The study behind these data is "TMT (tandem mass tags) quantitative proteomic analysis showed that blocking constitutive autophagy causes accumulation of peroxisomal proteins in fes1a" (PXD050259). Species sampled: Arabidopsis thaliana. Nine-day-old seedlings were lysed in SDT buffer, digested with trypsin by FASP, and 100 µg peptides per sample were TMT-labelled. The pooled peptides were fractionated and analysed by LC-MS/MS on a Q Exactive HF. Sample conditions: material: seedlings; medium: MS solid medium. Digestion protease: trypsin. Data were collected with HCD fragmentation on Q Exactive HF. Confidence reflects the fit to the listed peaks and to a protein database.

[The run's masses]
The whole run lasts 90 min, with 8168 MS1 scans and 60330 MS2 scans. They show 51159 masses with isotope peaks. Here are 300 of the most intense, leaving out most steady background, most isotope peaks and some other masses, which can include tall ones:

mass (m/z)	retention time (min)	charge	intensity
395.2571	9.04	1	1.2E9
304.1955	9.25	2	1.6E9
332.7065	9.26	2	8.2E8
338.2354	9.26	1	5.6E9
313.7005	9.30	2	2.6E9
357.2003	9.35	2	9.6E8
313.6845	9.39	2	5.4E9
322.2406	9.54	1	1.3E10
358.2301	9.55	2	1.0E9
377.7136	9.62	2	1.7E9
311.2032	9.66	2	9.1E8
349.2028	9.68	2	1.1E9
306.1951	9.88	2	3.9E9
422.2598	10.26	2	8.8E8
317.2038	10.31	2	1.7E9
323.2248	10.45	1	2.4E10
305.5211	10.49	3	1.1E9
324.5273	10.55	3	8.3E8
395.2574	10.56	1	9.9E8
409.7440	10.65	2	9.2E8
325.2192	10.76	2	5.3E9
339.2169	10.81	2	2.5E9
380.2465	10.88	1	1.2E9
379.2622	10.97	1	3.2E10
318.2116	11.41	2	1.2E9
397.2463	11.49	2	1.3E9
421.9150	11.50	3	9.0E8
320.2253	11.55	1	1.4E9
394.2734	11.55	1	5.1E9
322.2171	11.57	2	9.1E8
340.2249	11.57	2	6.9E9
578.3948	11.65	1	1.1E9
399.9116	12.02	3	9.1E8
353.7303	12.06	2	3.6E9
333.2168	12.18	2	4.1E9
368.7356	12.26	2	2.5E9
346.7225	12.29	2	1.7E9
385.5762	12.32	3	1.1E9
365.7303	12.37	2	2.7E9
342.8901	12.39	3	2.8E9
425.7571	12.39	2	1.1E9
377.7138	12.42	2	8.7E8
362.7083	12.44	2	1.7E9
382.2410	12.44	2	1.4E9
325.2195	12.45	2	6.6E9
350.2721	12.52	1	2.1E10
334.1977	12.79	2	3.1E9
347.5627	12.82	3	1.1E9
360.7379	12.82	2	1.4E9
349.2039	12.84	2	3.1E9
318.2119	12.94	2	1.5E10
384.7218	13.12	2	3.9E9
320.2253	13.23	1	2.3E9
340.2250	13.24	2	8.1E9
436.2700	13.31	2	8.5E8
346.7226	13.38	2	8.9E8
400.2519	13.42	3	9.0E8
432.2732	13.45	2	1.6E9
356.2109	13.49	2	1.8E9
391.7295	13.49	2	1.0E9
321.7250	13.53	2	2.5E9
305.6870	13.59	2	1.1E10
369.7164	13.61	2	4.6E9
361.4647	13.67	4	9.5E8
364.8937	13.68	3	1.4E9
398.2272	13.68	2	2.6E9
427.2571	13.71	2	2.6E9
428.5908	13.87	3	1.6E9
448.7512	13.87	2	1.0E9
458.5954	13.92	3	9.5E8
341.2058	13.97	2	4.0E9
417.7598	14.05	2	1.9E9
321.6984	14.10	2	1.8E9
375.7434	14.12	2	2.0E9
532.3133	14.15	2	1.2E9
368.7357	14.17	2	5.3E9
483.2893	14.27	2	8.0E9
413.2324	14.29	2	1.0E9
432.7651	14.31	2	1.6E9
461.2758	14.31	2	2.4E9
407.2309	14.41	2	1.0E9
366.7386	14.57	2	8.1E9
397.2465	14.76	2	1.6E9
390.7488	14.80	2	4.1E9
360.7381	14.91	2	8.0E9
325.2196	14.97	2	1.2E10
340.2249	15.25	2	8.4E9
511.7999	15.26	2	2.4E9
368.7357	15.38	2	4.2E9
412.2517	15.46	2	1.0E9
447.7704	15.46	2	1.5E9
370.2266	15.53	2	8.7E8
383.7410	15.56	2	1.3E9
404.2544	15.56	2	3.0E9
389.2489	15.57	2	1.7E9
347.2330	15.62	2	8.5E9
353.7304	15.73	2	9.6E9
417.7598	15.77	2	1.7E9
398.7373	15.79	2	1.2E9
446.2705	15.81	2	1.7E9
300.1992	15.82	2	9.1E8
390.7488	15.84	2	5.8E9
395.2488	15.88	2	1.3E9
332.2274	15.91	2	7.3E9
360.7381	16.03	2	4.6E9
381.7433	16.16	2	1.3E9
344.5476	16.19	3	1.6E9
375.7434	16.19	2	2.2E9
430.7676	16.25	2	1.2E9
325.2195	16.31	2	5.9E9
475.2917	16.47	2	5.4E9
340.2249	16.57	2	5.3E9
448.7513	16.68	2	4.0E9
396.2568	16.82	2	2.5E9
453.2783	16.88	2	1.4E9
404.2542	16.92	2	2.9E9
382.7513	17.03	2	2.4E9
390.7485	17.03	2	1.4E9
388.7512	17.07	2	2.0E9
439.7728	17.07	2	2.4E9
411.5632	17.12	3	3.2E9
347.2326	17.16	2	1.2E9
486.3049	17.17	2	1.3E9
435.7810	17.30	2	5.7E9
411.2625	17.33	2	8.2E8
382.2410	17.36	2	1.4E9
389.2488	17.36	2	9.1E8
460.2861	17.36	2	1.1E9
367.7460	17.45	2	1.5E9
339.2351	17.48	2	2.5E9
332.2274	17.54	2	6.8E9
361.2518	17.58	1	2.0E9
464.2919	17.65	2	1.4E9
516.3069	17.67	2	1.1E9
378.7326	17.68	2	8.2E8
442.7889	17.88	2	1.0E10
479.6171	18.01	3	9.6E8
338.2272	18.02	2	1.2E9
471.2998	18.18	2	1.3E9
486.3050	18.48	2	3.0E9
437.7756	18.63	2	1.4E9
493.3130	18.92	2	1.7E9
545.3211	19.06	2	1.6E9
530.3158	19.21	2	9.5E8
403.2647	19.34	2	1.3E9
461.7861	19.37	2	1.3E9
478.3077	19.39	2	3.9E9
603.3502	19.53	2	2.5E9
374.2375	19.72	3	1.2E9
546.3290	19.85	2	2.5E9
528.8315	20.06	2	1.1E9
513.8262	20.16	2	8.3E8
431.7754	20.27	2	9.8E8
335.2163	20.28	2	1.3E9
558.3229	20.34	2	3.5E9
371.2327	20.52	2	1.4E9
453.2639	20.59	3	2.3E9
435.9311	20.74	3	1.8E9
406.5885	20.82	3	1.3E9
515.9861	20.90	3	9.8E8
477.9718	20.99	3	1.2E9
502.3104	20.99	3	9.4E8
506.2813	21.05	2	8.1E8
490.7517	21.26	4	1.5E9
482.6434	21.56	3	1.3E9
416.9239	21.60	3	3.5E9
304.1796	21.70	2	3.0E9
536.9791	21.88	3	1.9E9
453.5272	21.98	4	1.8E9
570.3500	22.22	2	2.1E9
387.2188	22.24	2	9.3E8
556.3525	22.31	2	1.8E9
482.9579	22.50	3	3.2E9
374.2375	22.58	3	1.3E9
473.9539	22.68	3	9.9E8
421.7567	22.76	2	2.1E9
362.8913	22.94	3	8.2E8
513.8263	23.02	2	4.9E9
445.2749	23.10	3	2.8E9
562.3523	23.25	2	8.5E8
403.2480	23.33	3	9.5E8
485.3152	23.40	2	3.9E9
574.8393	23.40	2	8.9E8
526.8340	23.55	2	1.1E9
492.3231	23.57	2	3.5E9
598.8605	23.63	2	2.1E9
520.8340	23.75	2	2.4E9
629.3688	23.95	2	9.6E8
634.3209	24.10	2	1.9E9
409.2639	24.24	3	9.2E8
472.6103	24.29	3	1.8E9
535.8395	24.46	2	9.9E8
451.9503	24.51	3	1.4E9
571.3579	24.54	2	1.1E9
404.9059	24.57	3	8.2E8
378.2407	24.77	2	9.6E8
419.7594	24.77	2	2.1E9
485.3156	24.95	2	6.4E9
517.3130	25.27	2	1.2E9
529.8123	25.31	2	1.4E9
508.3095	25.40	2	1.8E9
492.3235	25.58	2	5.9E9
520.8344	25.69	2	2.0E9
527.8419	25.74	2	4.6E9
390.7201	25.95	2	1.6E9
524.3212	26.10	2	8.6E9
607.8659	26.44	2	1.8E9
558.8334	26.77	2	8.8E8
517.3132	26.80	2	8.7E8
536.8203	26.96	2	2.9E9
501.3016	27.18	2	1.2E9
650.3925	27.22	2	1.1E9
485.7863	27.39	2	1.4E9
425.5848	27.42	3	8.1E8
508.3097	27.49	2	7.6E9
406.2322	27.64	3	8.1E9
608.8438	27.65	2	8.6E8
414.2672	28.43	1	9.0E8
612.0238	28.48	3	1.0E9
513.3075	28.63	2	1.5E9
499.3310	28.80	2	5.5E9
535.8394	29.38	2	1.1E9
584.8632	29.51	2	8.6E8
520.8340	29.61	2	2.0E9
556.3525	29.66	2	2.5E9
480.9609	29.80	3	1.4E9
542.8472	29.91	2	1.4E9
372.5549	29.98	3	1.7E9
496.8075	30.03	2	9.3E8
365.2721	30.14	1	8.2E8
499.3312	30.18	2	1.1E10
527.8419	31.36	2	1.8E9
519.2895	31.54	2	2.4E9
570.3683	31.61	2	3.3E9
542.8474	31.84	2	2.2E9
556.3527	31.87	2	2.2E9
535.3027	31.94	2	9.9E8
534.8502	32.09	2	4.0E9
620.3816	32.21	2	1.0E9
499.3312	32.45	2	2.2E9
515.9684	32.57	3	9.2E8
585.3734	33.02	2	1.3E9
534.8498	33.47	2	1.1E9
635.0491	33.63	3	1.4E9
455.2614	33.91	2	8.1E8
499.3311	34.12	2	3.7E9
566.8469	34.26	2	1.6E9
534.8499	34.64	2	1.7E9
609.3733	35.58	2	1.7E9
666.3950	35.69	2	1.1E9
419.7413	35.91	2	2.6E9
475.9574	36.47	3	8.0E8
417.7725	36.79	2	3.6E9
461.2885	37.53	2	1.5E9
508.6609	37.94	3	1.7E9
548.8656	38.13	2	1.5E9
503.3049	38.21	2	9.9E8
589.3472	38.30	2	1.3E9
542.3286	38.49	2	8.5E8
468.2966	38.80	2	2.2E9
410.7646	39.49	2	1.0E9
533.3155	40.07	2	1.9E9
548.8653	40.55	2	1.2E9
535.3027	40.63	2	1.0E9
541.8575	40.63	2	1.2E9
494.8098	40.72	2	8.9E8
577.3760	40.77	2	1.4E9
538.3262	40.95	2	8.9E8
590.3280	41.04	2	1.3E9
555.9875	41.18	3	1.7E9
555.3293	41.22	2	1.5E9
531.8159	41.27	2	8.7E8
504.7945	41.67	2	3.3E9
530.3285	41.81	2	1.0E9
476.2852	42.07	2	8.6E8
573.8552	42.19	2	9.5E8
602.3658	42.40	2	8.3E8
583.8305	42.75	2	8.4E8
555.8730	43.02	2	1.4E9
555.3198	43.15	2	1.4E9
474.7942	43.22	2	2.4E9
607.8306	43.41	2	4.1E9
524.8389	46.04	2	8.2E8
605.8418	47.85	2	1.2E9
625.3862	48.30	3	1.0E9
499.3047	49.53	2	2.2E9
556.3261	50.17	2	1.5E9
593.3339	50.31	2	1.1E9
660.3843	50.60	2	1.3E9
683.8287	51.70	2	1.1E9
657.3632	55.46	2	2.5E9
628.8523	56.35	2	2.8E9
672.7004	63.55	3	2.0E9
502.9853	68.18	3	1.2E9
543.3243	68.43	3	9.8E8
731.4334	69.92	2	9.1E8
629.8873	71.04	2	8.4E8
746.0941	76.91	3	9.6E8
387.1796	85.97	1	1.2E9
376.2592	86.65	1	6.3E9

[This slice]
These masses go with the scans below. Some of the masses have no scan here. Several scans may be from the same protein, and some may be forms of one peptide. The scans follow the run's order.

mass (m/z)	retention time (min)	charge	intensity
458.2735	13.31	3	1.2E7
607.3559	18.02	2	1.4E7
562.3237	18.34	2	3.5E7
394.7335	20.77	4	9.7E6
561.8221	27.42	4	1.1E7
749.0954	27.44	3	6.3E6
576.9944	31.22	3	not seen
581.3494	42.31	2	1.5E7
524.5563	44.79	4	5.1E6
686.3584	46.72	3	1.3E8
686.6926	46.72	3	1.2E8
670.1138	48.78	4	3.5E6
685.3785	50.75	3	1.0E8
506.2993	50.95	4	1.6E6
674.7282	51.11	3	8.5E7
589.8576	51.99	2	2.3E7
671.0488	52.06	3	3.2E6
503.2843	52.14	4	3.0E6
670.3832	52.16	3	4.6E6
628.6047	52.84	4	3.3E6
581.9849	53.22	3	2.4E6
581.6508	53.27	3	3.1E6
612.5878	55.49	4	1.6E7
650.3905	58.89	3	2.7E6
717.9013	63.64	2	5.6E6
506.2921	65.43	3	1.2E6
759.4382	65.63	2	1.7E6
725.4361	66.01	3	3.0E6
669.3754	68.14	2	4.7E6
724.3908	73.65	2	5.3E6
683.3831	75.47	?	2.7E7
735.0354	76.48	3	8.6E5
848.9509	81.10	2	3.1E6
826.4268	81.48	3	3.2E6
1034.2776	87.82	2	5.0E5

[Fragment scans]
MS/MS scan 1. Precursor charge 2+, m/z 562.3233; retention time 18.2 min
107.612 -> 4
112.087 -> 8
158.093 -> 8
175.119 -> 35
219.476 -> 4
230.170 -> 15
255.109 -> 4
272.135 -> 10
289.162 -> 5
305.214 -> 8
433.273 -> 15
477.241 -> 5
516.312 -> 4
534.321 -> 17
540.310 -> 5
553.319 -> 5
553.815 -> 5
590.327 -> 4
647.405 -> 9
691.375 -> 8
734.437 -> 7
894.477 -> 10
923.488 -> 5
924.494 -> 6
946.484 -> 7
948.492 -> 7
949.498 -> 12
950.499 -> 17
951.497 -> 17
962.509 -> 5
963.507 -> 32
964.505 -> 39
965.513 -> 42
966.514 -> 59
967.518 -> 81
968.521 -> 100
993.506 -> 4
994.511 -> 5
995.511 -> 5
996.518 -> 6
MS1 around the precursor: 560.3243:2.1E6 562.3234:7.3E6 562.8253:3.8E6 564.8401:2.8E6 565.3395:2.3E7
Putative peptide: [+304.2071]-QTLSTNR, 99%
Fragment ions: 175.12 -> y1 +R; 289.16 -> y2 +N; 477.24 -> y4 +ST; 590.33 -> y5 +L; 691.38 -> y6 +T; 433.27 -> b1 +[+304.2071]-Q; 534.32 -> b2 +T; 647.41 -> b3 +L; 734.44 -> b4 +S; 158.09 -> y1-NH3; 272.14 -> y2-NH3; 516.31 -> b2-H2O; 553.32 -> prec-H2O(2+); 553.82 -> prec-NH3(2+); 112.09 -> imm. R-NH3; 305.21 -> tag ion

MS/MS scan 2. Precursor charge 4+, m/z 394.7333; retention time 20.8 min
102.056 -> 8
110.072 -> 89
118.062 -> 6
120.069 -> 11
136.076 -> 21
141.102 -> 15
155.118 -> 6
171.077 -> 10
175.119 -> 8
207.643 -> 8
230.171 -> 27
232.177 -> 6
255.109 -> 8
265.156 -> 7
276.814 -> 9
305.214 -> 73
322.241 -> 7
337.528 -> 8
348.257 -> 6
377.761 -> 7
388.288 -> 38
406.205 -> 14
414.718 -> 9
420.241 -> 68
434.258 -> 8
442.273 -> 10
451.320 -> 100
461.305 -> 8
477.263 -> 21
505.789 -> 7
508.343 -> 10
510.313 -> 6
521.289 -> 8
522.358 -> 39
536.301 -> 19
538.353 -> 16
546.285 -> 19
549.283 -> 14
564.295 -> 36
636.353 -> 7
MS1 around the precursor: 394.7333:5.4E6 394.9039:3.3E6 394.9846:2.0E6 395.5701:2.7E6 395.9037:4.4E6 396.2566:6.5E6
Putative peptide: [+304.2071]-DHDRPLSK[+304.2071], 99%
Fragment ions: 451.32 -> y1 +K[+304.2071]; 538.35 -> y2 +S; 510.31 -> y6(2+); 420.24 -> b1 +[+304.2071]-D; 414.72 -> b4(2+) +HDR; 276.81 -> b4(3+); 406.21 -> b4-NH3(2+); 110.07 -> imm. H; 305.21 -> tag ion

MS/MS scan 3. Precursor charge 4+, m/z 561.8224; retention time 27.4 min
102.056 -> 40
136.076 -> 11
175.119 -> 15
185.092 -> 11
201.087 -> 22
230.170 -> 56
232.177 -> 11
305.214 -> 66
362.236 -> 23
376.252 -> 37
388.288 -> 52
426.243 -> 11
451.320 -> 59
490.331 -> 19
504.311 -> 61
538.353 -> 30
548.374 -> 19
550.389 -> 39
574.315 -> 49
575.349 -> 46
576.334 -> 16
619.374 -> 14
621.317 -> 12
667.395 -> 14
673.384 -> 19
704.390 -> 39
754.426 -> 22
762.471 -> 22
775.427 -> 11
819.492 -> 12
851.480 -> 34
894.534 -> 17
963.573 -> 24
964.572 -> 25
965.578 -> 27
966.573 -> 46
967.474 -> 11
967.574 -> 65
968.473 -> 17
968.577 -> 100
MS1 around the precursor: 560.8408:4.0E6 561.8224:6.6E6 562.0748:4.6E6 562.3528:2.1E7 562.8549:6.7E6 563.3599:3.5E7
Putative peptide: [+304.2071]-AQAEAEGK[+304.2071]PSESK[+304.2071], 99%
Fragment ions: 451.32 -> y1 +K[+304.2071]; 538.35 -> y2 +S; 667.40 -> y3 +E; 754.43 -> y4 +S; 851.48 -> y5 +P; 426.24 -> y5(2+); 376.25 -> b1 +[+304.2071]-A; 504.31 -> b2 +Q; 575.35 -> b3 +A; 704.39 -> b4 +E; 775.43 -> b5 +A; 619.37 -> EGK[+304.2071] internal; 102.06 -> imm. E; 305.21 -> tag ion

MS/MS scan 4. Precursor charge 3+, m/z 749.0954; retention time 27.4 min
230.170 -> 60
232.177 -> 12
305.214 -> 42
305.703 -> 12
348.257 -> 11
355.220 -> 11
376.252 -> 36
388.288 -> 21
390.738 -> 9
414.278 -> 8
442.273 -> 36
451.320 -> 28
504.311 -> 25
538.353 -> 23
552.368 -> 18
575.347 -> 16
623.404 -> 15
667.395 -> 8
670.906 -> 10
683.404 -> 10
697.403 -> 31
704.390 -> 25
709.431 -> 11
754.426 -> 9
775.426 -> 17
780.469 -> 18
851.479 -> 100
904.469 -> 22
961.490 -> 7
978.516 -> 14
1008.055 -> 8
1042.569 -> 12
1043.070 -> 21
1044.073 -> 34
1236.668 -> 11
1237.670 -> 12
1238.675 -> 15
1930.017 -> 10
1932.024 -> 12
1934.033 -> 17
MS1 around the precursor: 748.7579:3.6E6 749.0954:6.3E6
Putative peptide: [+304.2071]-AQAEAEGK[+304.2071]PSESK[+304.2071] at M+1, 99%
Fragment ions: 451.32 -> y1 +K[+304.2071]; 538.35 -> y2 +S; 667.40 -> y3 +E; 754.43 -> y4 +S; 851.48 -> y5 +P; 670.91 -> y7(2+) +GK[+304.2071]; 376.25 -> b1 +[+304.2071]-A; 504.31 -> b2 +Q; 575.35 -> b3 +A; 704.39 -> b4 +E; 775.43 -> b5 +A; 904.47 -> b6 +E; 961.49 -> b7 +G; 697.40 -> b8(2+) +K[+304.2071]; 348.26 -> a1; 305.21 -> tag ion

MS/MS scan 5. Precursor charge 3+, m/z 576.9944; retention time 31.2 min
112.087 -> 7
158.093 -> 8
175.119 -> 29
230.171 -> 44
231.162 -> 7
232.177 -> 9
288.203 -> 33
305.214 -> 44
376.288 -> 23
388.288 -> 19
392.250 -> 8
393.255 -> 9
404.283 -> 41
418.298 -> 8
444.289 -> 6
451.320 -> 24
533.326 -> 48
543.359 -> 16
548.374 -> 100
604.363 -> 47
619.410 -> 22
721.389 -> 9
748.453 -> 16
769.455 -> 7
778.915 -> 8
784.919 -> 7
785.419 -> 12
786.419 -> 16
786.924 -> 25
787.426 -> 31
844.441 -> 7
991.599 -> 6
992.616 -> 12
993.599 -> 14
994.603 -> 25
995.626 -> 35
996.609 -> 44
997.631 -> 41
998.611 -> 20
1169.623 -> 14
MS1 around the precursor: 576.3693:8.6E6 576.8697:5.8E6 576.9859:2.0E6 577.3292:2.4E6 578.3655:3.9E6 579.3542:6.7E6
Putative peptide: [+304.2071]-RVPEVNQQGEIR, 90%
Fragment ions: 175.12 -> y1 +R; 288.20 -> y2 +I; 231.16 -> b1(2+) +[+304.2071]-R; 721.39 -> b10(2+); 158.09 -> y1-NH3; 543.36 -> b2-NH3; 769.46 -> b4-NH3; 112.09 -> imm. R-NH3; 305.21 -> tag ion

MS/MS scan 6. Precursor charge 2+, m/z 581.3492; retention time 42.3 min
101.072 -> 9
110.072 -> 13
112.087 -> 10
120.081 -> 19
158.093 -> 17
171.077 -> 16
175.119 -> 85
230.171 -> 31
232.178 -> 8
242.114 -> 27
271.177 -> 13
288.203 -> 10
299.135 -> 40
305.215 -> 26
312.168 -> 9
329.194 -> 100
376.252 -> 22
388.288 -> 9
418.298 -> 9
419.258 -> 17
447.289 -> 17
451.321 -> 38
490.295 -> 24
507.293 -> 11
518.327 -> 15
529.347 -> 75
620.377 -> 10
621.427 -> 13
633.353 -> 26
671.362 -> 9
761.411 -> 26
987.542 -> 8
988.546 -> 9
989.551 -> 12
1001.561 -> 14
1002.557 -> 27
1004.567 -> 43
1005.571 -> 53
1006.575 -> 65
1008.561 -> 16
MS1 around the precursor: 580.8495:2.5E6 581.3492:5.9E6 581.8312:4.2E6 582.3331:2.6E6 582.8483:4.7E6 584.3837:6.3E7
Putative peptide: [+304.2071]-AAADQILR, 99%
Fragment ions: 175.12 -> y1 +R; 288.20 -> y2 +L; 529.35 -> y4 +QI; 376.25 -> b1 +[+304.2071]-A; 447.29 -> b2 +A; 518.33 -> b3 +A; 633.35 -> b4 +D; 761.41 -> b5 +Q; 158.09 -> y1-NH3; 271.18 -> y2-NH3; 101.07 -> imm. Q; 112.09 -> imm. R-NH3; 305.22 -> tag ion

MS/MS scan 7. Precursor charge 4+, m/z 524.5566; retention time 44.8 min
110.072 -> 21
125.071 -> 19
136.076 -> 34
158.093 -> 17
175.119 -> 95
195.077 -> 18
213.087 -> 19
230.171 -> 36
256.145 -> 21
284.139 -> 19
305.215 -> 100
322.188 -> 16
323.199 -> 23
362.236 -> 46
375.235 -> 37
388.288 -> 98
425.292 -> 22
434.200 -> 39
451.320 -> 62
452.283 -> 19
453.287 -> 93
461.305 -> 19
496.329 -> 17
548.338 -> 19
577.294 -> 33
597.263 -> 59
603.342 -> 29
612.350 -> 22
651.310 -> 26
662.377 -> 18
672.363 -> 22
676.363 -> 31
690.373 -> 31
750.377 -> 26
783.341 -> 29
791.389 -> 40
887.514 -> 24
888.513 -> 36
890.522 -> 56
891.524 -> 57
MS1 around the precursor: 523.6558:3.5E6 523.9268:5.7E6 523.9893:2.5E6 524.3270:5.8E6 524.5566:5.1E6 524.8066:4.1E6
Putative peptide: NPDK[+304.2071]LK[+304.2071]DVSDSIR, 99%
Fragment ions: 175.12 -> y1 +R; 375.24 -> y3 +SI; 577.29 -> y5 +SD; 676.36 -> y6 +V; 791.39 -> y7 +D; 612.35 -> y8(2+) +K[+304.2071]; 603.34 -> b11(3+); 158.09 -> y1-NH3; 195.08 -> b2-NH3; 305.22 -> tag ion

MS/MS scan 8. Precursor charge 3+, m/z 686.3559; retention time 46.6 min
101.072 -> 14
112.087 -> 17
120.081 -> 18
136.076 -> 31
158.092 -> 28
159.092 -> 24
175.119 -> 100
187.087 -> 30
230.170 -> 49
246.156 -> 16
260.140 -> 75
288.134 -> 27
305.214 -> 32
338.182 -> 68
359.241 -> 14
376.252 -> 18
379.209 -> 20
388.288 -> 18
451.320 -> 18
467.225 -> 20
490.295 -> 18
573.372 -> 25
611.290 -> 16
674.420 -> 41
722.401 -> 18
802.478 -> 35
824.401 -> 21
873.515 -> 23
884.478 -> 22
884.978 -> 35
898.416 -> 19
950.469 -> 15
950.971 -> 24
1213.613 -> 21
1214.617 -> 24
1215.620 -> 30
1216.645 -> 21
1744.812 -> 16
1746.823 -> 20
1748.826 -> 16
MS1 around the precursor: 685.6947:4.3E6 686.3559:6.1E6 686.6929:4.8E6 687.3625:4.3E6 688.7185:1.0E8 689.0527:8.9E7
Putative peptide: [+304.2071]-ANFNDK[+304.2071]YEEYR, 99%
Fragment ions: 175.12 -> y1 +R; 338.18 -> y2 +Y; 467.23 -> y3 +E; 376.25 -> b1 +[+304.2071]-A; 490.30 -> b2 +N; 158.09 -> y1-NH3; 722.40 -> b7-H2O(2+); 112.09 -> imm. R-NH3; 120.08 -> imm. F; 136.08 -> imm. Y; 305.21 -> tag ion

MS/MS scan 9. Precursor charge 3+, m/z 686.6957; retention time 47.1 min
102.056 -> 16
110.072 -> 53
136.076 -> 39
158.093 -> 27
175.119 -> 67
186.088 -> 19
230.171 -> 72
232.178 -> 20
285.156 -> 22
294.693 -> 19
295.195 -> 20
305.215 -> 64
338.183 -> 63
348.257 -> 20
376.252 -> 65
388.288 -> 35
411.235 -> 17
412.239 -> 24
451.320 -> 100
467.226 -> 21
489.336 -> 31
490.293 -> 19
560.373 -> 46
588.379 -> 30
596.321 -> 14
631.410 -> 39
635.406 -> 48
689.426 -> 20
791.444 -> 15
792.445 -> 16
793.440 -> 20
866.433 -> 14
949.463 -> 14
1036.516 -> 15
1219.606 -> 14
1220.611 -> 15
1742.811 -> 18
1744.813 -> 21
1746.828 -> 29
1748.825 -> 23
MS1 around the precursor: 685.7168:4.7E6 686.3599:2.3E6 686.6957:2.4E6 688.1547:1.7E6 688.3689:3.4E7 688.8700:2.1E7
Putative peptide: [+304.2071]-ANFNDK[+304.2071]YEEYR at M+1, 99%
Fragment ions: 175.12 -> y1 +R; 338.18 -> y2 +Y; 467.23 -> y3 +E; 596.32 -> y6(2+) +K[+304.2071]YE; 376.25 -> b1 +[+304.2071]-A; 490.29 -> b2 +N; 866.43 -> b5 +FND; 158.09 -> y1-NH3; 348.26 -> a1; 102.06 -> imm. E; 136.08 -> imm. Y; 305.22 -> tag ion

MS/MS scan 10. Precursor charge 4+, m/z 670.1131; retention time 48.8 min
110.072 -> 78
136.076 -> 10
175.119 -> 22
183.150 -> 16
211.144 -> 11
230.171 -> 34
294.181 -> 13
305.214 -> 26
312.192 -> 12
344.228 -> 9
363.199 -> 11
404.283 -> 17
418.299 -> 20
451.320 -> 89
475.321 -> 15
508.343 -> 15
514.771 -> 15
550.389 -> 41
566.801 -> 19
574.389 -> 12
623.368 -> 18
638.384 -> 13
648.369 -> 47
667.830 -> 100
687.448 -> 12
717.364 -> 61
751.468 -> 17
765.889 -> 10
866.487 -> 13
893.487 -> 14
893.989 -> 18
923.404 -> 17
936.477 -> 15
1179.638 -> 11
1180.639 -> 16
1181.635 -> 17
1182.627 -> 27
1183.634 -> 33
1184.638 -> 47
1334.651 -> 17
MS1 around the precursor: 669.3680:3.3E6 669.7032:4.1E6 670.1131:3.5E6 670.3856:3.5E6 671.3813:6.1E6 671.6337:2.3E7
Putative peptide: [+304.2071]-LRDQEADSDVPITMNHVK[+304.2071] at M+1, 95%
Fragment ions: 451.32 -> y1 +K[+304.2071]; 550.39 -> y2 +V; 687.45 -> y3 +H; 344.23 -> y3(2+); 418.30 -> b1 +[+304.2071]-L; 566.80 -> b7(2+); 1334.65 -> b9 +SD; 667.83 -> b9(2+); 717.36 -> b10(2+) +V; 765.89 -> b11(2+) +P; 183.15 -> PI-CO internal; 211.14 -> PI internal; 294.18 -> PIT-H2O internal; 312.19 -> PIT internal; 110.07 -> imm. H; 305.21 -> tag ion

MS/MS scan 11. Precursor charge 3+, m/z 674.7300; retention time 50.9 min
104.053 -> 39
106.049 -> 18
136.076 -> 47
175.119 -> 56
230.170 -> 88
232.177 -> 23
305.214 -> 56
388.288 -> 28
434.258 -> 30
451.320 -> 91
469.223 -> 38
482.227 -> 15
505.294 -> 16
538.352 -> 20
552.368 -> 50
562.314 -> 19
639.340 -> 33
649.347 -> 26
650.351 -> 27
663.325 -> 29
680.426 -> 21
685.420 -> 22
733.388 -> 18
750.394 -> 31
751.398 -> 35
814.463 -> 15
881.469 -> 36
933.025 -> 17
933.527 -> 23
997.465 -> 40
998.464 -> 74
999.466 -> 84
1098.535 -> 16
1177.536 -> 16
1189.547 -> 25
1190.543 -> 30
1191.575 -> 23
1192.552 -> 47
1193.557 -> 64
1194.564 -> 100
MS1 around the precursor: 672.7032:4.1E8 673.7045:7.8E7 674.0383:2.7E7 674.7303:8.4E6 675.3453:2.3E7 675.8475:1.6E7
Putative peptide: [+304.2071]-NEDK[+304.2071]LEFSK[+304.2071], 90%
Fragment ions: 451.32 -> y1 +K[+304.2071]; 538.35 -> y2 +S; 685.42 -> y3 +F; 814.46 -> y4 +E; 680.43 -> y6(2+) +K[+304.2071]L; 663.33 -> b3 +[+304.2071]-NED; 305.21 -> tag ion

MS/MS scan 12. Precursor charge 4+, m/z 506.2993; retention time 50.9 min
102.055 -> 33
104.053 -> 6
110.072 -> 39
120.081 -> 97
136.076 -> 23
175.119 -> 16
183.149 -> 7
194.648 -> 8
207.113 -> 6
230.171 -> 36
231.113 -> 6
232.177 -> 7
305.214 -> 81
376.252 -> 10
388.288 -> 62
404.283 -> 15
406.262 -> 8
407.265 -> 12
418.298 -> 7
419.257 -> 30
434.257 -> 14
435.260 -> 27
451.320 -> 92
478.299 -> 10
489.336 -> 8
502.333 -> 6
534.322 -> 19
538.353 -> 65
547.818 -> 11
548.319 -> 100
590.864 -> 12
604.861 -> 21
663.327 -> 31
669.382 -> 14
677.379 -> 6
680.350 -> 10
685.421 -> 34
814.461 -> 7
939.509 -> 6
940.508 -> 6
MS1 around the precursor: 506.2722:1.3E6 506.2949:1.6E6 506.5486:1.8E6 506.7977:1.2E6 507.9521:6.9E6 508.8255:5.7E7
Same neutral mass as scan 11, at another charge and at about the same time. The peaks in common include scan 11's b3, y1, y2, y3 and y4.
Putative peptide: [+304.2071]-NEDK[+304.2071]LEFSK[+304.2071], 99%
Fragment ions: 451.32 -> y1 +K[+304.2071]; 538.35 -> y2 +S; 685.42 -> y3 +F; 814.46 -> y4 +E; 419.26 -> b1 +[+304.2071]-N; 663.33 -> b3 +ED; 548.32 -> b4(2+) +K[+304.2071]; 604.86 -> b5(2+) +L; 669.38 -> b6(2+) +E; 677.38 -> EDK[+304.2071] internal; 102.06 -> imm. E; 120.08 -> imm. F; 305.21 -> tag ion

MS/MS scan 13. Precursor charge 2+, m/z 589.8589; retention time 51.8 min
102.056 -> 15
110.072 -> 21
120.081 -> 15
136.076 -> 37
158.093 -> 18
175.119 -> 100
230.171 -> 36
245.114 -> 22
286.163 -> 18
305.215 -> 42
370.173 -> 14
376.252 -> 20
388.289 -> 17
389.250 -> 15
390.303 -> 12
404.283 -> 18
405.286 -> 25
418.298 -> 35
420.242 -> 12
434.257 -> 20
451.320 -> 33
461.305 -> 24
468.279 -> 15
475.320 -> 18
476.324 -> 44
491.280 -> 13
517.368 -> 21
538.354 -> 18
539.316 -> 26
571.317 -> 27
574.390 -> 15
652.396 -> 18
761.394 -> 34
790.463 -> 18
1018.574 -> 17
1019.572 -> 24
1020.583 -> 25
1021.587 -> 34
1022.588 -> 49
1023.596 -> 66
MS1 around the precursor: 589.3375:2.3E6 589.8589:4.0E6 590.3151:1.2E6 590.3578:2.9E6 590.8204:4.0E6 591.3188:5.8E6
Putative peptide: [+304.2071]-GVISEITR, 98%
Fragment ions: 175.12 -> y1 +R; 389.25 -> y3 +IT; 461.31 -> b2 +[+304.2071]-GV; 574.39 -> b3 +I; 790.46 -> b5 +SE; 158.09 -> y1-NH3; 102.06 -> imm. E; 305.22 -> tag ion

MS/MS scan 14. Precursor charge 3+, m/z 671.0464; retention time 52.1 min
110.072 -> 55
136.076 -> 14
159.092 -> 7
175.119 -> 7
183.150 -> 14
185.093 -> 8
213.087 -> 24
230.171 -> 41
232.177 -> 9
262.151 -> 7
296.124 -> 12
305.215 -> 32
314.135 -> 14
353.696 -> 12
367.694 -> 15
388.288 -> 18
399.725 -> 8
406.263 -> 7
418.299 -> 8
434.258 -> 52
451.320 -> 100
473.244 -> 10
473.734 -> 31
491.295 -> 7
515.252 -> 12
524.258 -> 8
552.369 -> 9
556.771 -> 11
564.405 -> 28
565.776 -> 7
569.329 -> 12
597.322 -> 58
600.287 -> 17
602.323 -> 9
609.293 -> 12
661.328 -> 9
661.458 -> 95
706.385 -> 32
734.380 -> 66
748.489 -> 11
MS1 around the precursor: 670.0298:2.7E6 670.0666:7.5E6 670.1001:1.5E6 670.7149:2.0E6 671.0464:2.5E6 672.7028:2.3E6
Putative peptide: [+304.2071]-EYHPDTTSLPLK[+304.2071] at M+2, 99%
Fragment ions: 451.32 -> y1 +K[+304.2071]; 564.41 -> y2 +L; 661.46 -> y3 +P; 434.26 -> b1 +[+304.2071]-E; 597.32 -> b2 +Y; 734.38 -> b3 +H; 367.69 -> b3(2+); 473.73 -> b5(2+) +PD; 524.26 -> b6(2+) +T; 515.25 -> b6-H2O(2+); 565.78 -> b7-H2O(2+); 609.29 -> b8-H2O(2+); 406.26 -> a1; 569.33 -> a2; 706.39 -> a3; 185.09 -> PD-CO internal; 213.09 -> PD internal; 296.12 -> PDT-H2O internal; 314.14 -> PDT internal; 110.07 -> imm. H; 136.08 -> imm. Y; 305.22 -> tag ion

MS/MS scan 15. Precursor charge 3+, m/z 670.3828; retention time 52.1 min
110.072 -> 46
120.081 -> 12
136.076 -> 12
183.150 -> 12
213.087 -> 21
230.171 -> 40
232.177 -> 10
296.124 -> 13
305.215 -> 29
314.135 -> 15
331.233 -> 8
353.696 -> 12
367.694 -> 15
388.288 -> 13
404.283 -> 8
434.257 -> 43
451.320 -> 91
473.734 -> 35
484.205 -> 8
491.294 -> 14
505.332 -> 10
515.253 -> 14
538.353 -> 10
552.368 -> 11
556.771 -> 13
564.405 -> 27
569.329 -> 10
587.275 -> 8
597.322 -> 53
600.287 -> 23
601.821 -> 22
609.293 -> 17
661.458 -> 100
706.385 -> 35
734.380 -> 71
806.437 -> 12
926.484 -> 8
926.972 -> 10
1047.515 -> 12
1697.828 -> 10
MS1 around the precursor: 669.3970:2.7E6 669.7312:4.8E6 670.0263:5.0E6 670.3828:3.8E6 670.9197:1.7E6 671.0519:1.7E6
Putative peptide: [+304.2071]-EYHPDTTSLPLK[+304.2071], 90%
Fragment ions: 451.32 -> y1 +K[+304.2071]; 564.41 -> y2 +L; 661.46 -> y3 +P; 331.23 -> y3(2+); 434.26 -> b1 +[+304.2071]-E; 597.32 -> b2 +Y; 734.38 -> b3 +H; 367.69 -> b3(2+); 473.73 -> b5(2+) +PD; 1047.52 -> b6 +T; 515.25 -> b6-H2O(2+); 609.29 -> b8-H2O(2+); 569.33 -> a2; 706.39 -> a3; 213.09 -> PD internal; 296.12 -> PDT-H2O internal; 314.14 -> PDT internal; 110.07 -> imm. H; 136.08 -> imm. Y; 305.22 -> tag ion

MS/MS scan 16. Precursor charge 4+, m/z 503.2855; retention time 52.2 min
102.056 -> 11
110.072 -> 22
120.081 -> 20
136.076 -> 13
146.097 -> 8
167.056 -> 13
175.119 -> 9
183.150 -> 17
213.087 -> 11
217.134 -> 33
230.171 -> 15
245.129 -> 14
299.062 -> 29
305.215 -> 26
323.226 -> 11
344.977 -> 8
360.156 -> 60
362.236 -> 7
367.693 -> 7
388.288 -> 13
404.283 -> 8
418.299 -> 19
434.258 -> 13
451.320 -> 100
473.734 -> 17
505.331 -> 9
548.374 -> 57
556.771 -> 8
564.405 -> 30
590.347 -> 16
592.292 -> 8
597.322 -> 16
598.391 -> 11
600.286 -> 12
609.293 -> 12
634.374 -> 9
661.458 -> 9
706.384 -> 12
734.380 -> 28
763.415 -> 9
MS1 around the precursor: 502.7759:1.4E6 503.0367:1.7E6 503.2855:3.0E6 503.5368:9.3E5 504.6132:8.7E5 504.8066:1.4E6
Putative peptide: [+304.2071]-EYHPDTTSLPLK[+304.2071] at M+1, 99%
Fragment ions: 451.32 -> y1 +K[+304.2071]; 564.41 -> y2 +L; 661.46 -> y3 +P; 434.26 -> b1 +[+304.2071]-E; 597.32 -> b2 +Y; 734.38 -> b3 +H; 367.69 -> b3(2+); 473.73 -> b5(2+) +PD; 609.29 -> b8-H2O(2+); 706.38 -> a3; 102.06 -> imm. E; 110.07 -> imm. H; 136.08 -> imm. Y; 305.22 -> tag ion

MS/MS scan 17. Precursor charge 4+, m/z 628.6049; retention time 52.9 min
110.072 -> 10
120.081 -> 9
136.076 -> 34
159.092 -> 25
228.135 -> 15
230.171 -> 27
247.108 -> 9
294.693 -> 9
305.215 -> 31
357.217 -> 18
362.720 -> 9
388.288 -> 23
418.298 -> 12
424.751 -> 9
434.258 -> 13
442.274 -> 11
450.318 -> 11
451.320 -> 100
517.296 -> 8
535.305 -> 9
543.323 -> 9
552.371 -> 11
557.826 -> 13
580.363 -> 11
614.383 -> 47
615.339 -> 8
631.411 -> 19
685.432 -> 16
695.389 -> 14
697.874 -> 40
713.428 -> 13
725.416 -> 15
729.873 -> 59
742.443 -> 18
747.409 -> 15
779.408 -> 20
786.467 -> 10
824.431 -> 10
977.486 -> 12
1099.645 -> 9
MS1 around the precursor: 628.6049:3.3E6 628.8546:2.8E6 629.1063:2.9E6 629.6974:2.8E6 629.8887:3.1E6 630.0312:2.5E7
Putative peptide: [+304.2071]-ETM[+15.9949]K[+304.2071]DNDVLVQYK[+304.2071], 99%
Fragment ions: 451.32 -> y1 +K[+304.2071]; 614.38 -> y2 +Y; 742.44 -> y3 +Q; 434.26 -> b1 +[+304.2071]-E; 535.31 -> b2 +T; 557.83 -> b4(2+) +M[+15.9949]K[+304.2071]; 615.34 -> b5(2+) +D; 729.87 -> b7(2+) +ND; 779.41 -> b8(2+) +V; 725.42 -> y3-NH3; 517.30 -> b2-H2O; 228.14 -> VQ internal; 136.08 -> imm. Y; 305.22 -> tag ion

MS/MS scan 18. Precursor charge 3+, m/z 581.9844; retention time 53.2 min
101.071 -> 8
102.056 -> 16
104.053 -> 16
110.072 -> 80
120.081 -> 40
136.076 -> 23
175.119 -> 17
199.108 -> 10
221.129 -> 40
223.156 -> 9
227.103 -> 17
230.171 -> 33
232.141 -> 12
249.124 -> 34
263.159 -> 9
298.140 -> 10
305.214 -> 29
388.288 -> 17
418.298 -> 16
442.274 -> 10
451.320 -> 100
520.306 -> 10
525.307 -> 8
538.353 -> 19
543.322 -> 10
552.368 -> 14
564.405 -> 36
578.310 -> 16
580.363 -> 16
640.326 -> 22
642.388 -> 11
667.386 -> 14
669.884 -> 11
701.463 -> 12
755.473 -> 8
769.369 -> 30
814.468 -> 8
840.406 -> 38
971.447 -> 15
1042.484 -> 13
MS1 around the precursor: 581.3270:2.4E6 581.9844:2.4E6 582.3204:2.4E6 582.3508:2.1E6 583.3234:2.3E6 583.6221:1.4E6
Putative peptide: [+304.2071]-GYDEAMAHLK[+304.2071] at M+1, 99%
Fragment ions: 451.32 -> y1 +K[+304.2071]; 564.41 -> y2 +L; 701.46 -> y3 +H; 640.33 -> b3 +[+304.2071]-GYD; 769.37 -> b4 +E; 840.41 -> b5 +A; 971.45 -> b6 +M; 1042.48 -> b7 +A; 755.47 -> y4-NH3; 102.06 -> imm. E; 104.05 -> imm. M; 110.07 -> imm. H; 136.08 -> imm. Y; 305.21 -> tag ion

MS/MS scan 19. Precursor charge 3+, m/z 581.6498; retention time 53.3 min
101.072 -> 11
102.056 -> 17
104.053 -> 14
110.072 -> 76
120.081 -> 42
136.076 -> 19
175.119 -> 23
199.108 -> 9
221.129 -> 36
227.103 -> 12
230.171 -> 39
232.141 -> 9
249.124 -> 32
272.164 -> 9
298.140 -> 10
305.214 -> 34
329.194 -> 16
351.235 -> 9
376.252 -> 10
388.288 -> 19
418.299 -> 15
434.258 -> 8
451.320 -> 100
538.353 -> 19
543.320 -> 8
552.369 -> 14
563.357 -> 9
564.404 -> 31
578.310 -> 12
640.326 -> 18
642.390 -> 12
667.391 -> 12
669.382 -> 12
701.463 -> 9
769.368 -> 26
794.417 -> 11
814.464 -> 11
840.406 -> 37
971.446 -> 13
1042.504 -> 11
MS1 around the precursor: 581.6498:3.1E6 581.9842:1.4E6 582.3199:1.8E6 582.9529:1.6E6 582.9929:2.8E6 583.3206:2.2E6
Putative peptide: [+304.2071]-GYDEAMAHLK[+304.2071], 99%
Fragment ions: 451.32 -> y1 +K[+304.2071]; 564.40 -> y2 +L; 701.46 -> y3 +H; 351.24 -> y3(2+); 640.33 -> b3 +[+304.2071]-GYD; 769.37 -> b4 +E; 840.41 -> b5 +A; 971.45 -> b6 +M; 102.06 -> imm. E; 104.05 -> imm. M; 110.07 -> imm. H; 136.08 -> imm. Y; 305.21 -> tag ion

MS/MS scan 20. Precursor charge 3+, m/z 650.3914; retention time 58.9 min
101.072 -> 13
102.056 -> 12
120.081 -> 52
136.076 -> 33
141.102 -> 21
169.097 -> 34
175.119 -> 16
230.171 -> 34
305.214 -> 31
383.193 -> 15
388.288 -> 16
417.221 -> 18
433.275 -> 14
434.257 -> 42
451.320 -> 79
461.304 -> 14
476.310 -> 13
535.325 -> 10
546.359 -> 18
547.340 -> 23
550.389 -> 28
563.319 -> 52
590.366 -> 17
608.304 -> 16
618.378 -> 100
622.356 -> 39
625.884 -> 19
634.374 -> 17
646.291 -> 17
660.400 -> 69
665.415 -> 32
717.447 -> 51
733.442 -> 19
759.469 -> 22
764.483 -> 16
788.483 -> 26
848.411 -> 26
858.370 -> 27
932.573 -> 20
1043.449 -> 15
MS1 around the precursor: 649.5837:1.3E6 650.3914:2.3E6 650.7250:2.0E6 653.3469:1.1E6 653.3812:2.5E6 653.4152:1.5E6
Putative peptide: [+304.2071]-ELAVATQPAVDVK[+304.2071], 99%
Fragment ions: 451.32 -> y1 +K[+304.2071]; 550.39 -> y2 +V; 665.42 -> y3 +D; 764.48 -> y4 +V; 932.57 -> y6 +PA; 434.26 -> b1 +[+304.2071]-E; 547.34 -> b2 +L; 618.38 -> b3 +A; 717.45 -> b4 +V; 788.48 -> b5 +A; 383.19 -> PAVD internal; 101.07 -> imm. Q; 102.06 -> imm. E; 305.21 -> tag ion

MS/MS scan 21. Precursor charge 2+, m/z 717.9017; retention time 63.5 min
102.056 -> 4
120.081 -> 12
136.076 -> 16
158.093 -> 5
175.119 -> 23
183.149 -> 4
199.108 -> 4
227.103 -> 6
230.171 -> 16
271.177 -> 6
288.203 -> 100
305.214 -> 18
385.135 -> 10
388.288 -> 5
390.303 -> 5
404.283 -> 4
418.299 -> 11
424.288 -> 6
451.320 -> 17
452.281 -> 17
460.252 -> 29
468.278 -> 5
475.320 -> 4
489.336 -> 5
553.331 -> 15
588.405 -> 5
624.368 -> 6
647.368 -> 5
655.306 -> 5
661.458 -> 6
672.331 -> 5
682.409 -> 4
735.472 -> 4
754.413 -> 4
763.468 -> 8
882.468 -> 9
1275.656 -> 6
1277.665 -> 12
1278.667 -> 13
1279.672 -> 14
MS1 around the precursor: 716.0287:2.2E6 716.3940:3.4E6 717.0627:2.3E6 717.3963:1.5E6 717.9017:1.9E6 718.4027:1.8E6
Putative peptide: [+304.2071]-FTPLPDGDLR, 99%
Fragment ions: 175.12 -> y1 +R; 288.20 -> y2 +L; 460.25 -> y4 +GD; 672.33 -> y6 +PD; 882.47 -> y8 +PL; 452.28 -> b1 +[+304.2071]-F; 553.33 -> b2 +T; 763.47 -> b4 +PL; 158.09 -> y1-NH3; 271.18 -> y2-NH3; 655.31 -> y6-NH3; 424.29 -> a1; 735.47 -> a4; 199.11 -> TP internal; 385.14 -> PDGD internal; 120.08 -> imm. F; 305.21 -> tag ion

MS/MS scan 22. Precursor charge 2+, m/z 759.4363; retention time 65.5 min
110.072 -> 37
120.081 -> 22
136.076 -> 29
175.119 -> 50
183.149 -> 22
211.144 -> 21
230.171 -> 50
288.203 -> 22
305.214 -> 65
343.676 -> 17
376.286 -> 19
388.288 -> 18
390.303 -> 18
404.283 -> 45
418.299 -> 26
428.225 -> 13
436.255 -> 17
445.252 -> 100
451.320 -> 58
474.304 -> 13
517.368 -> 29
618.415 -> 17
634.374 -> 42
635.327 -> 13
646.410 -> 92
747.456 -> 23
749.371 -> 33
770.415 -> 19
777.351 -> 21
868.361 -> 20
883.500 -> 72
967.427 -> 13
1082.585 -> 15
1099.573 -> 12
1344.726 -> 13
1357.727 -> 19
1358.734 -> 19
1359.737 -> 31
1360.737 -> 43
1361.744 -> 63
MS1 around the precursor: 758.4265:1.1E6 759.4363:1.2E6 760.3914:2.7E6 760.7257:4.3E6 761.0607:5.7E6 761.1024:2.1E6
Putative peptide: [+304.2071]-ITDLPLDNGVR at M+1, 99%
Fragment ions: 175.12 -> y1 +R; 445.25 -> y4 +NGV; 770.42 -> y7 +PLD; 883.50 -> y8 +L; 1099.57 -> y10 +TD; 418.30 -> b1 +[+304.2071]-I; 634.37 -> b3 +TD; 747.46 -> b4 +L; 428.23 -> y4-NH3; 390.30 -> a1; 305.21 -> tag ion

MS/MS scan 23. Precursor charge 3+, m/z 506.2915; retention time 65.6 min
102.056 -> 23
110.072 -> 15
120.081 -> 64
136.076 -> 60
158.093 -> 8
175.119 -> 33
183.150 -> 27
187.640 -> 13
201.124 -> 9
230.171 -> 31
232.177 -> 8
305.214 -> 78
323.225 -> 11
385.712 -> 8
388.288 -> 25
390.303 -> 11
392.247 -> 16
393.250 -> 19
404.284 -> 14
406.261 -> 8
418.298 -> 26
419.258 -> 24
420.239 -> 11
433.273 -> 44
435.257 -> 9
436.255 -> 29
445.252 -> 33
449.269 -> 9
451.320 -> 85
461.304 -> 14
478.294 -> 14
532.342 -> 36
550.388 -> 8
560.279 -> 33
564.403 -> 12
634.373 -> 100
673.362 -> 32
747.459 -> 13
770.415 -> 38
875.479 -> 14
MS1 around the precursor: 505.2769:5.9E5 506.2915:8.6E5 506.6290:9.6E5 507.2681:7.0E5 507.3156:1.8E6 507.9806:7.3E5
Putative peptide: [+304.2071]-ITDLPLDNGVR, 99%
Fragment ions: 175.12 -> y1 +R; 445.25 -> y4 +NGV; 560.28 -> y5 +D; 673.36 -> y6 +L; 770.42 -> y7 +P; 385.71 -> y7(2+); 418.30 -> b1 +[+304.2071]-I; 634.37 -> b3 +TD; 747.46 -> b4 +L; 158.09 -> y1-NH3; 390.30 -> a1; 305.21 -> tag ion

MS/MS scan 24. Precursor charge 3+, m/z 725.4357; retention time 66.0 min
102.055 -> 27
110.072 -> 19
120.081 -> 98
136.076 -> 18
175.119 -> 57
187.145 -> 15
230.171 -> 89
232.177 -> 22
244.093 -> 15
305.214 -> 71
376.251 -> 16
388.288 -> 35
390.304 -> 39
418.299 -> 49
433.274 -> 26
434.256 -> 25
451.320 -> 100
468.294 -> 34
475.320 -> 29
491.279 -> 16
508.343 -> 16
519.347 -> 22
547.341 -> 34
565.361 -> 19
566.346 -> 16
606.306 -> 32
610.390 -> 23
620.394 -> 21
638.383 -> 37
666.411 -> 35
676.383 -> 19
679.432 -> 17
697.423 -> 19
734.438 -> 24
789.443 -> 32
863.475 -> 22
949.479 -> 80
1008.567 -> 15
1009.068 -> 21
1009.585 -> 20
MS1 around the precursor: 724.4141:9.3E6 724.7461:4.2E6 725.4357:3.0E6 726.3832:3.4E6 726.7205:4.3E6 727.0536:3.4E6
Putative peptide: [+304.2071]-ADDLETLK[+304.2071]LDK[+304.2071] at M+1, 99%
Fragment ions: 451.32 -> y1 +K[+304.2071]; 566.35 -> y2 +D; 679.43 -> y3 +L; 376.25 -> b1 +[+304.2071]-A; 491.28 -> b2 +D; 606.31 -> b3 +D; 949.48 -> b6 +LET; 102.06 -> imm. E; 305.21 -> tag ion

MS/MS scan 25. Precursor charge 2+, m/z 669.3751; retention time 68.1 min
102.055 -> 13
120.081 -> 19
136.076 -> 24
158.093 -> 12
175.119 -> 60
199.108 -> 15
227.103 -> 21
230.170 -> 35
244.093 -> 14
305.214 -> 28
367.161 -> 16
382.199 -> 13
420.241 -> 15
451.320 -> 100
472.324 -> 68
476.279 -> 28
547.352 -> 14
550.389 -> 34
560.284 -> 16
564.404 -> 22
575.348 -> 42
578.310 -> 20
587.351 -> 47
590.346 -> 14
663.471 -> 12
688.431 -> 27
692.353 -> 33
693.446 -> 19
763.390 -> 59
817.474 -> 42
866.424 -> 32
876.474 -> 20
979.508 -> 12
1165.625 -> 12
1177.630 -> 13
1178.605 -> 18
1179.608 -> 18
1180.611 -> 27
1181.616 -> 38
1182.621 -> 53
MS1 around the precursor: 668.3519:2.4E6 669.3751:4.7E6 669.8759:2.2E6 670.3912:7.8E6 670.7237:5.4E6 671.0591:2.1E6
Putative peptide: [+304.2071]-MTVDDLIAR, 99%
Fragment ions: 175.12 -> y1 +R; 472.32 -> y4 +LIA; 587.35 -> y5 +D; 866.42 -> b5; 979.51 -> b6 +L; 158.09 -> y1-NH3; 305.21 -> tag ion

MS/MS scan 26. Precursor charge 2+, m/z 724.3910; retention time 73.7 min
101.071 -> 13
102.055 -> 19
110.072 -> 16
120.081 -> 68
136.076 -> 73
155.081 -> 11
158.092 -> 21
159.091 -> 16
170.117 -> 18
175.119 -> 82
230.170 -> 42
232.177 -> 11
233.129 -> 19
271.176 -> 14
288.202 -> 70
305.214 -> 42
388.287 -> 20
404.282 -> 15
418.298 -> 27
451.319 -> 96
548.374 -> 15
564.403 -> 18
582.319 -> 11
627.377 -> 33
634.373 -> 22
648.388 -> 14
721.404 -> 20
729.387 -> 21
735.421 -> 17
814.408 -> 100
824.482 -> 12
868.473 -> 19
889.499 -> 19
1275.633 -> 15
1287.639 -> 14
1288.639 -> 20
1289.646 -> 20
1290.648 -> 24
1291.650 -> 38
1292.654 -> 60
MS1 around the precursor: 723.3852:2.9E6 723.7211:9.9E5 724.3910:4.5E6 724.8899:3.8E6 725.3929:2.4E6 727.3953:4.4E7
Putative peptide: [+304.2071]-TLDSFYELR, 98%
Fragment ions: 175.12 -> y1 +R; 288.20 -> y2 +L; 814.41 -> y6; 634.37 -> b3 +[+304.2071]-TLD; 721.40 -> b4 +S; 868.47 -> b5 +F; 158.09 -> y1-NH3; 271.18 -> y2-NH3; 102.06 -> imm. E; 120.08 -> imm. F; 136.08 -> imm. Y; 305.21 -> tag ion

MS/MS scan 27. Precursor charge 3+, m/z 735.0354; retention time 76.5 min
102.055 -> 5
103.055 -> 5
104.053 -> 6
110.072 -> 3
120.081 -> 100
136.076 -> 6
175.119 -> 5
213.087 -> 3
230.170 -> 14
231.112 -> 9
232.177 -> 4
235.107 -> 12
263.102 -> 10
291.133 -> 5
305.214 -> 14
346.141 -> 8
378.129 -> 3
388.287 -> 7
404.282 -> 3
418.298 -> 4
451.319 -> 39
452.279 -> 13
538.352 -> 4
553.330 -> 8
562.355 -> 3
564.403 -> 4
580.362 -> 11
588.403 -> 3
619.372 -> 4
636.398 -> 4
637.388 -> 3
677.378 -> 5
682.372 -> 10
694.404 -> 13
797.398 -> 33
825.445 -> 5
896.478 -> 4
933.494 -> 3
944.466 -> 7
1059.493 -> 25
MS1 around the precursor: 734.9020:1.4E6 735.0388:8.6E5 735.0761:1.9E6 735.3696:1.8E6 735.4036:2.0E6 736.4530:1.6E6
Putative peptide: [+304.2071]-FTEDFDFTAMNEK[+304.2071], 99%
Fragment ions: 451.32 -> y1 +K[+304.2071]; 580.36 -> y2 +E; 694.40 -> y3 +N; 825.45 -> y4 +M; 896.48 -> y5 +A; 452.28 -> b1 +[+304.2071]-F; 553.33 -> b2 +T; 682.37 -> b3 +E; 797.40 -> b4 +D; 944.47 -> b5 +F; 1059.49 -> b6 +D; 562.36 -> y2-H2O; 677.38 -> y3-NH3; 235.11 -> DF-CO internal; 263.10 -> DF internal; 378.13 -> DFD internal; 102.06 -> imm. E; 104.05 -> imm. M; 120.08 -> imm. F; 305.21 -> tag ion

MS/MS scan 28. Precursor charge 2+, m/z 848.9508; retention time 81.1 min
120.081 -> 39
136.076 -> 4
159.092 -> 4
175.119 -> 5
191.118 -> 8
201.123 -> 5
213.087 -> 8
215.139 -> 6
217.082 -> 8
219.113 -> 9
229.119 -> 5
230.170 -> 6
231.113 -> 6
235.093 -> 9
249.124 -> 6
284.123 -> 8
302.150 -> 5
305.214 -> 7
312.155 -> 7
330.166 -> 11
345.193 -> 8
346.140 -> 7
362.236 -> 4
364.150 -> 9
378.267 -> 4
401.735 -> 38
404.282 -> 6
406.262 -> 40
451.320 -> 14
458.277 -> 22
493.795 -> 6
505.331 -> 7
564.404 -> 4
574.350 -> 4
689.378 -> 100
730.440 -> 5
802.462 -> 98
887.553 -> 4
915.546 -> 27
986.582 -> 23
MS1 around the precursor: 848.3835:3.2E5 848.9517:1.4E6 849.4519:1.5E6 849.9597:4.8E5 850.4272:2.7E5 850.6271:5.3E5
Putative peptide: [+304.2071]-TPADLLAFTDLTD, 99%
Fragment ions: 235.09 -> y2 +TD; 406.26 -> b1 +[+304.2071]-T; 574.35 -> b3 +PA; 689.38 -> b4 +D; 802.46 -> b5 +L; 915.55 -> b6 +L; 986.58 -> b7 +A; 217.08 -> y2-H2O; 330.17 -> y3-H2O; 378.27 -> a1; 887.55 -> a6; 191.12 -> AF-CO internal; 201.12 -> DL-CO internal; 215.14 -> LT internal; 219.11 -> AF internal; 229.12 -> DL internal; 231.11 -> FT-H2O internal; 249.12 -> FT internal; 284.12 -> PAD internal; 346.14 -> FTD-H2O internal; 364.15 -> FTD internal; 120.08 -> imm. F; 305.21 -> tag ion

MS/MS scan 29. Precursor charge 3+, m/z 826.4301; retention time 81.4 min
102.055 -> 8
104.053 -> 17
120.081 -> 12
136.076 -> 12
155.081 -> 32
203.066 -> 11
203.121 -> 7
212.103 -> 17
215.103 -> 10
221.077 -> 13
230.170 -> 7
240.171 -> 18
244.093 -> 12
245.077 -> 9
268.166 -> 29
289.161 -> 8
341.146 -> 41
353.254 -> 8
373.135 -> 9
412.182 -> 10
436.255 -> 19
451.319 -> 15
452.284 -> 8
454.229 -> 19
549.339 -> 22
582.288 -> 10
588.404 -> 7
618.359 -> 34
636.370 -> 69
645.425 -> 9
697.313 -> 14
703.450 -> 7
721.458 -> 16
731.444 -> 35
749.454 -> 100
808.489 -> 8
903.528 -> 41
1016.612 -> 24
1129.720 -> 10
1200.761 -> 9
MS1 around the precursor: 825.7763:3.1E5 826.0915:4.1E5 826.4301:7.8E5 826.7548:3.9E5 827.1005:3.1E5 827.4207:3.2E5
Putative peptide: [+304.2071]-MLSIPGLIAPNEIQDEMVDS at M+1, 85%
Fragment ions: 221.08 -> y2 +DS; 436.26 -> b1 +[+304.2071]-M; 549.34 -> b2 +L; 636.37 -> b3 +S; 749.45 -> b4 +I; 903.53 -> b6 +PG; 1016.61 -> b7 +L; 203.07 -> y2-H2O; 618.36 -> b3-H2O; 731.44 -> b4-H2O; 721.46 -> a4; 155.08 -> PG internal; 212.10 -> PN internal; 215.10 -> VD internal; 244.09 -> NE internal; 245.08 -> DE internal; 268.17 -> IPG internal; 341.15 -> PNE internal; 373.14 -> QDE internal; 412.18 -> APNE internal; 452.28 -> PGLIA internal; 454.23 -> PNEI internal; 582.29 -> PNEIQ internal; 697.31 -> PNEIQD internal; 102.06 -> imm. E; 104.05 -> imm. M

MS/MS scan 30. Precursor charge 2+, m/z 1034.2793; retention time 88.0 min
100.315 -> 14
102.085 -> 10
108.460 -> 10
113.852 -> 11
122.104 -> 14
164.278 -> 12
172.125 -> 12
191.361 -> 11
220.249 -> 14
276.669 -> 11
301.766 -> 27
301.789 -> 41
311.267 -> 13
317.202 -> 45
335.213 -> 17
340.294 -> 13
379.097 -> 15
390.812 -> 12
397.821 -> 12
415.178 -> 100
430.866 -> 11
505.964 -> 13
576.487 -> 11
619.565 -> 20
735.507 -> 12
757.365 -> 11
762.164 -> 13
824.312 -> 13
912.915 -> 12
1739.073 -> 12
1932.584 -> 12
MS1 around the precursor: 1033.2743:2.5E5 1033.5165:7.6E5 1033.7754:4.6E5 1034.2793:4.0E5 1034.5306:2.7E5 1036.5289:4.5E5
Putative peptide: not identified

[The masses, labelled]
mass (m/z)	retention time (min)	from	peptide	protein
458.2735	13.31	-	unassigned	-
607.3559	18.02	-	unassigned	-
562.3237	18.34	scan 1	[+304.2071]-QTLSTNR	At2g47970 (or a close relative)
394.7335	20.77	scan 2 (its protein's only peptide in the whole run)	[+304.2071]-DHDRPLSK[+304.2071]	At3g52155 (rests on one peptide)
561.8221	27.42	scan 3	[+304.2071]-AQAEAEGK[+304.2071]PSESK[+304.2071]	RPL7AA
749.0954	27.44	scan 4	[+304.2071]-AQAEAEGK[+304.2071]PSESK[+304.2071] at M+1	RPL7AA
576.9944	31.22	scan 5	[+304.2071]-RVPEVNQQGEIR	COI1
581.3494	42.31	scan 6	[+304.2071]-AAADQILR	XPO1
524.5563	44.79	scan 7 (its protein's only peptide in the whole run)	NPDK[+304.2071]LK[+304.2071]DVSDSIR	KCR1 (rests on one peptide)
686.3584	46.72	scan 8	[+304.2071]-ANFNDK[+304.2071]YEEYR	RPL7AA (or a close relative)
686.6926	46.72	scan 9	[+304.2071]-ANFNDK[+304.2071]YEEYR at M+1	RPL7AA (or a close relative)
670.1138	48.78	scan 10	[+304.2071]-LRDQEADSDVPITMNHVK[+304.2071] at M+1	CYP706A5 (A0A178UVW4)
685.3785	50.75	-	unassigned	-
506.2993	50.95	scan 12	[+304.2071]-NEDK[+304.2071]LEFSK[+304.2071]	RPL7AA (or a close relative)
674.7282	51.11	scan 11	[+304.2071]-NEDK[+304.2071]LEFSK[+304.2071]	RPL7AA (or a close relative)
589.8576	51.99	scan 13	[+304.2071]-GVISEITR	CYP706A5 (A0A178UVW4)
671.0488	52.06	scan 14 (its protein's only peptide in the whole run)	[+304.2071]-EYHPDTTSLPLK[+304.2071] at M+2	ndhT (rests on one peptide)
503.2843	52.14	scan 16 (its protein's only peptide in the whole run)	[+304.2071]-EYHPDTTSLPLK[+304.2071] at M+1	ndhT (rests on one peptide)
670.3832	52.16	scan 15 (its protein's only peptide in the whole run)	[+304.2071]-EYHPDTTSLPLK[+304.2071]	ndhT (rests on one peptide)
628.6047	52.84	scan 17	[+304.2071]-ETM[+15.9949]K[+304.2071]DNDVLVQYK[+304.2071]	XPO1 (or a close relative)
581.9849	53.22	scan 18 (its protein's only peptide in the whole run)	[+304.2071]-GYDEAMAHLK[+304.2071] at M+1	PRA1E (rests on one peptide)
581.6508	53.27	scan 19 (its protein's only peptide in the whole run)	[+304.2071]-GYDEAMAHLK[+304.2071]	PRA1E (rests on one peptide)
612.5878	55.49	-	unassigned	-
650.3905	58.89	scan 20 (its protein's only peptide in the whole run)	[+304.2071]-ELAVATQPAVDVK[+304.2071]	DCD (Development and Cell Death) domain protein (F4IUS3) (rests on one peptide)
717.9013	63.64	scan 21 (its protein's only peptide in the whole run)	[+304.2071]-FTPLPDGDLR	FACE1 (rests on one peptide)
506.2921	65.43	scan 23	[+304.2071]-ITDLPLDNGVR	COI1
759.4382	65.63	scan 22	[+304.2071]-ITDLPLDNGVR at M+1	COI1
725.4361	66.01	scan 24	[+304.2071]-ADDLETLK[+304.2071]LDK[+304.2071] at M+1	COI1
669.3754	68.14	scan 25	[+304.2071]-MTVDDLIAR	At2g47970
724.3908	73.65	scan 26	[+304.2071]-TLDSFYELR	CYP706A5 (A0A178UVW4)
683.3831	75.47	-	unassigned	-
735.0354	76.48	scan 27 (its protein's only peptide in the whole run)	[+304.2071]-FTEDFDFTAMNEK[+304.2071]	DCP5 (rests on one peptide)
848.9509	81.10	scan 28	[+304.2071]-TPADLLAFTDLTD	At2g47970
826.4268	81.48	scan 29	[+304.2071]-MLSIPGLIAPNEIQDEMVDS at M+1	XPO1
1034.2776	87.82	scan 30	unassigned	-

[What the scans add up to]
- Scans 1, 25 and 28: 3 peptides of NPL4-like protein 2 (At2g47970, O82264). These scans cover residues 42-48, 55-67 and 109-117 of its 413 residues. 1 of the peptides could also come from a close relative.
- Scans 3, 4, 8, 9, 11 and 12: 3 peptides of Large ribosomal subunit protein eL8z (RPL7AA, P49692). These scans cover residues 110-122, 200-208 and 215-225 of its 257 residues. 2 of the peptides could also come from a close relative.
- Scans 5, 22, 23 and 24: 3 peptides of Coronatine-insensitive protein 1 (COI1, O04197). These scans cover residues 137-147, 419-429 and 549-560 of its 592 residues.
- Scans 6, 17 and 29: 3 peptides of Protein EXPORTIN 1A (XPO1, Q9SMV6). These scans cover residues 35-42, 446-458 and 1056-1075 of its 1075 residues. 1 of the peptides could also come from a close relative.
- Scans 10, 13 and 26: 3 peptides of CYP706A5 (At4g12310, A0A178UVW4). These scans cover residues 152-160, 218-225 and 292-309 of its 520 residues.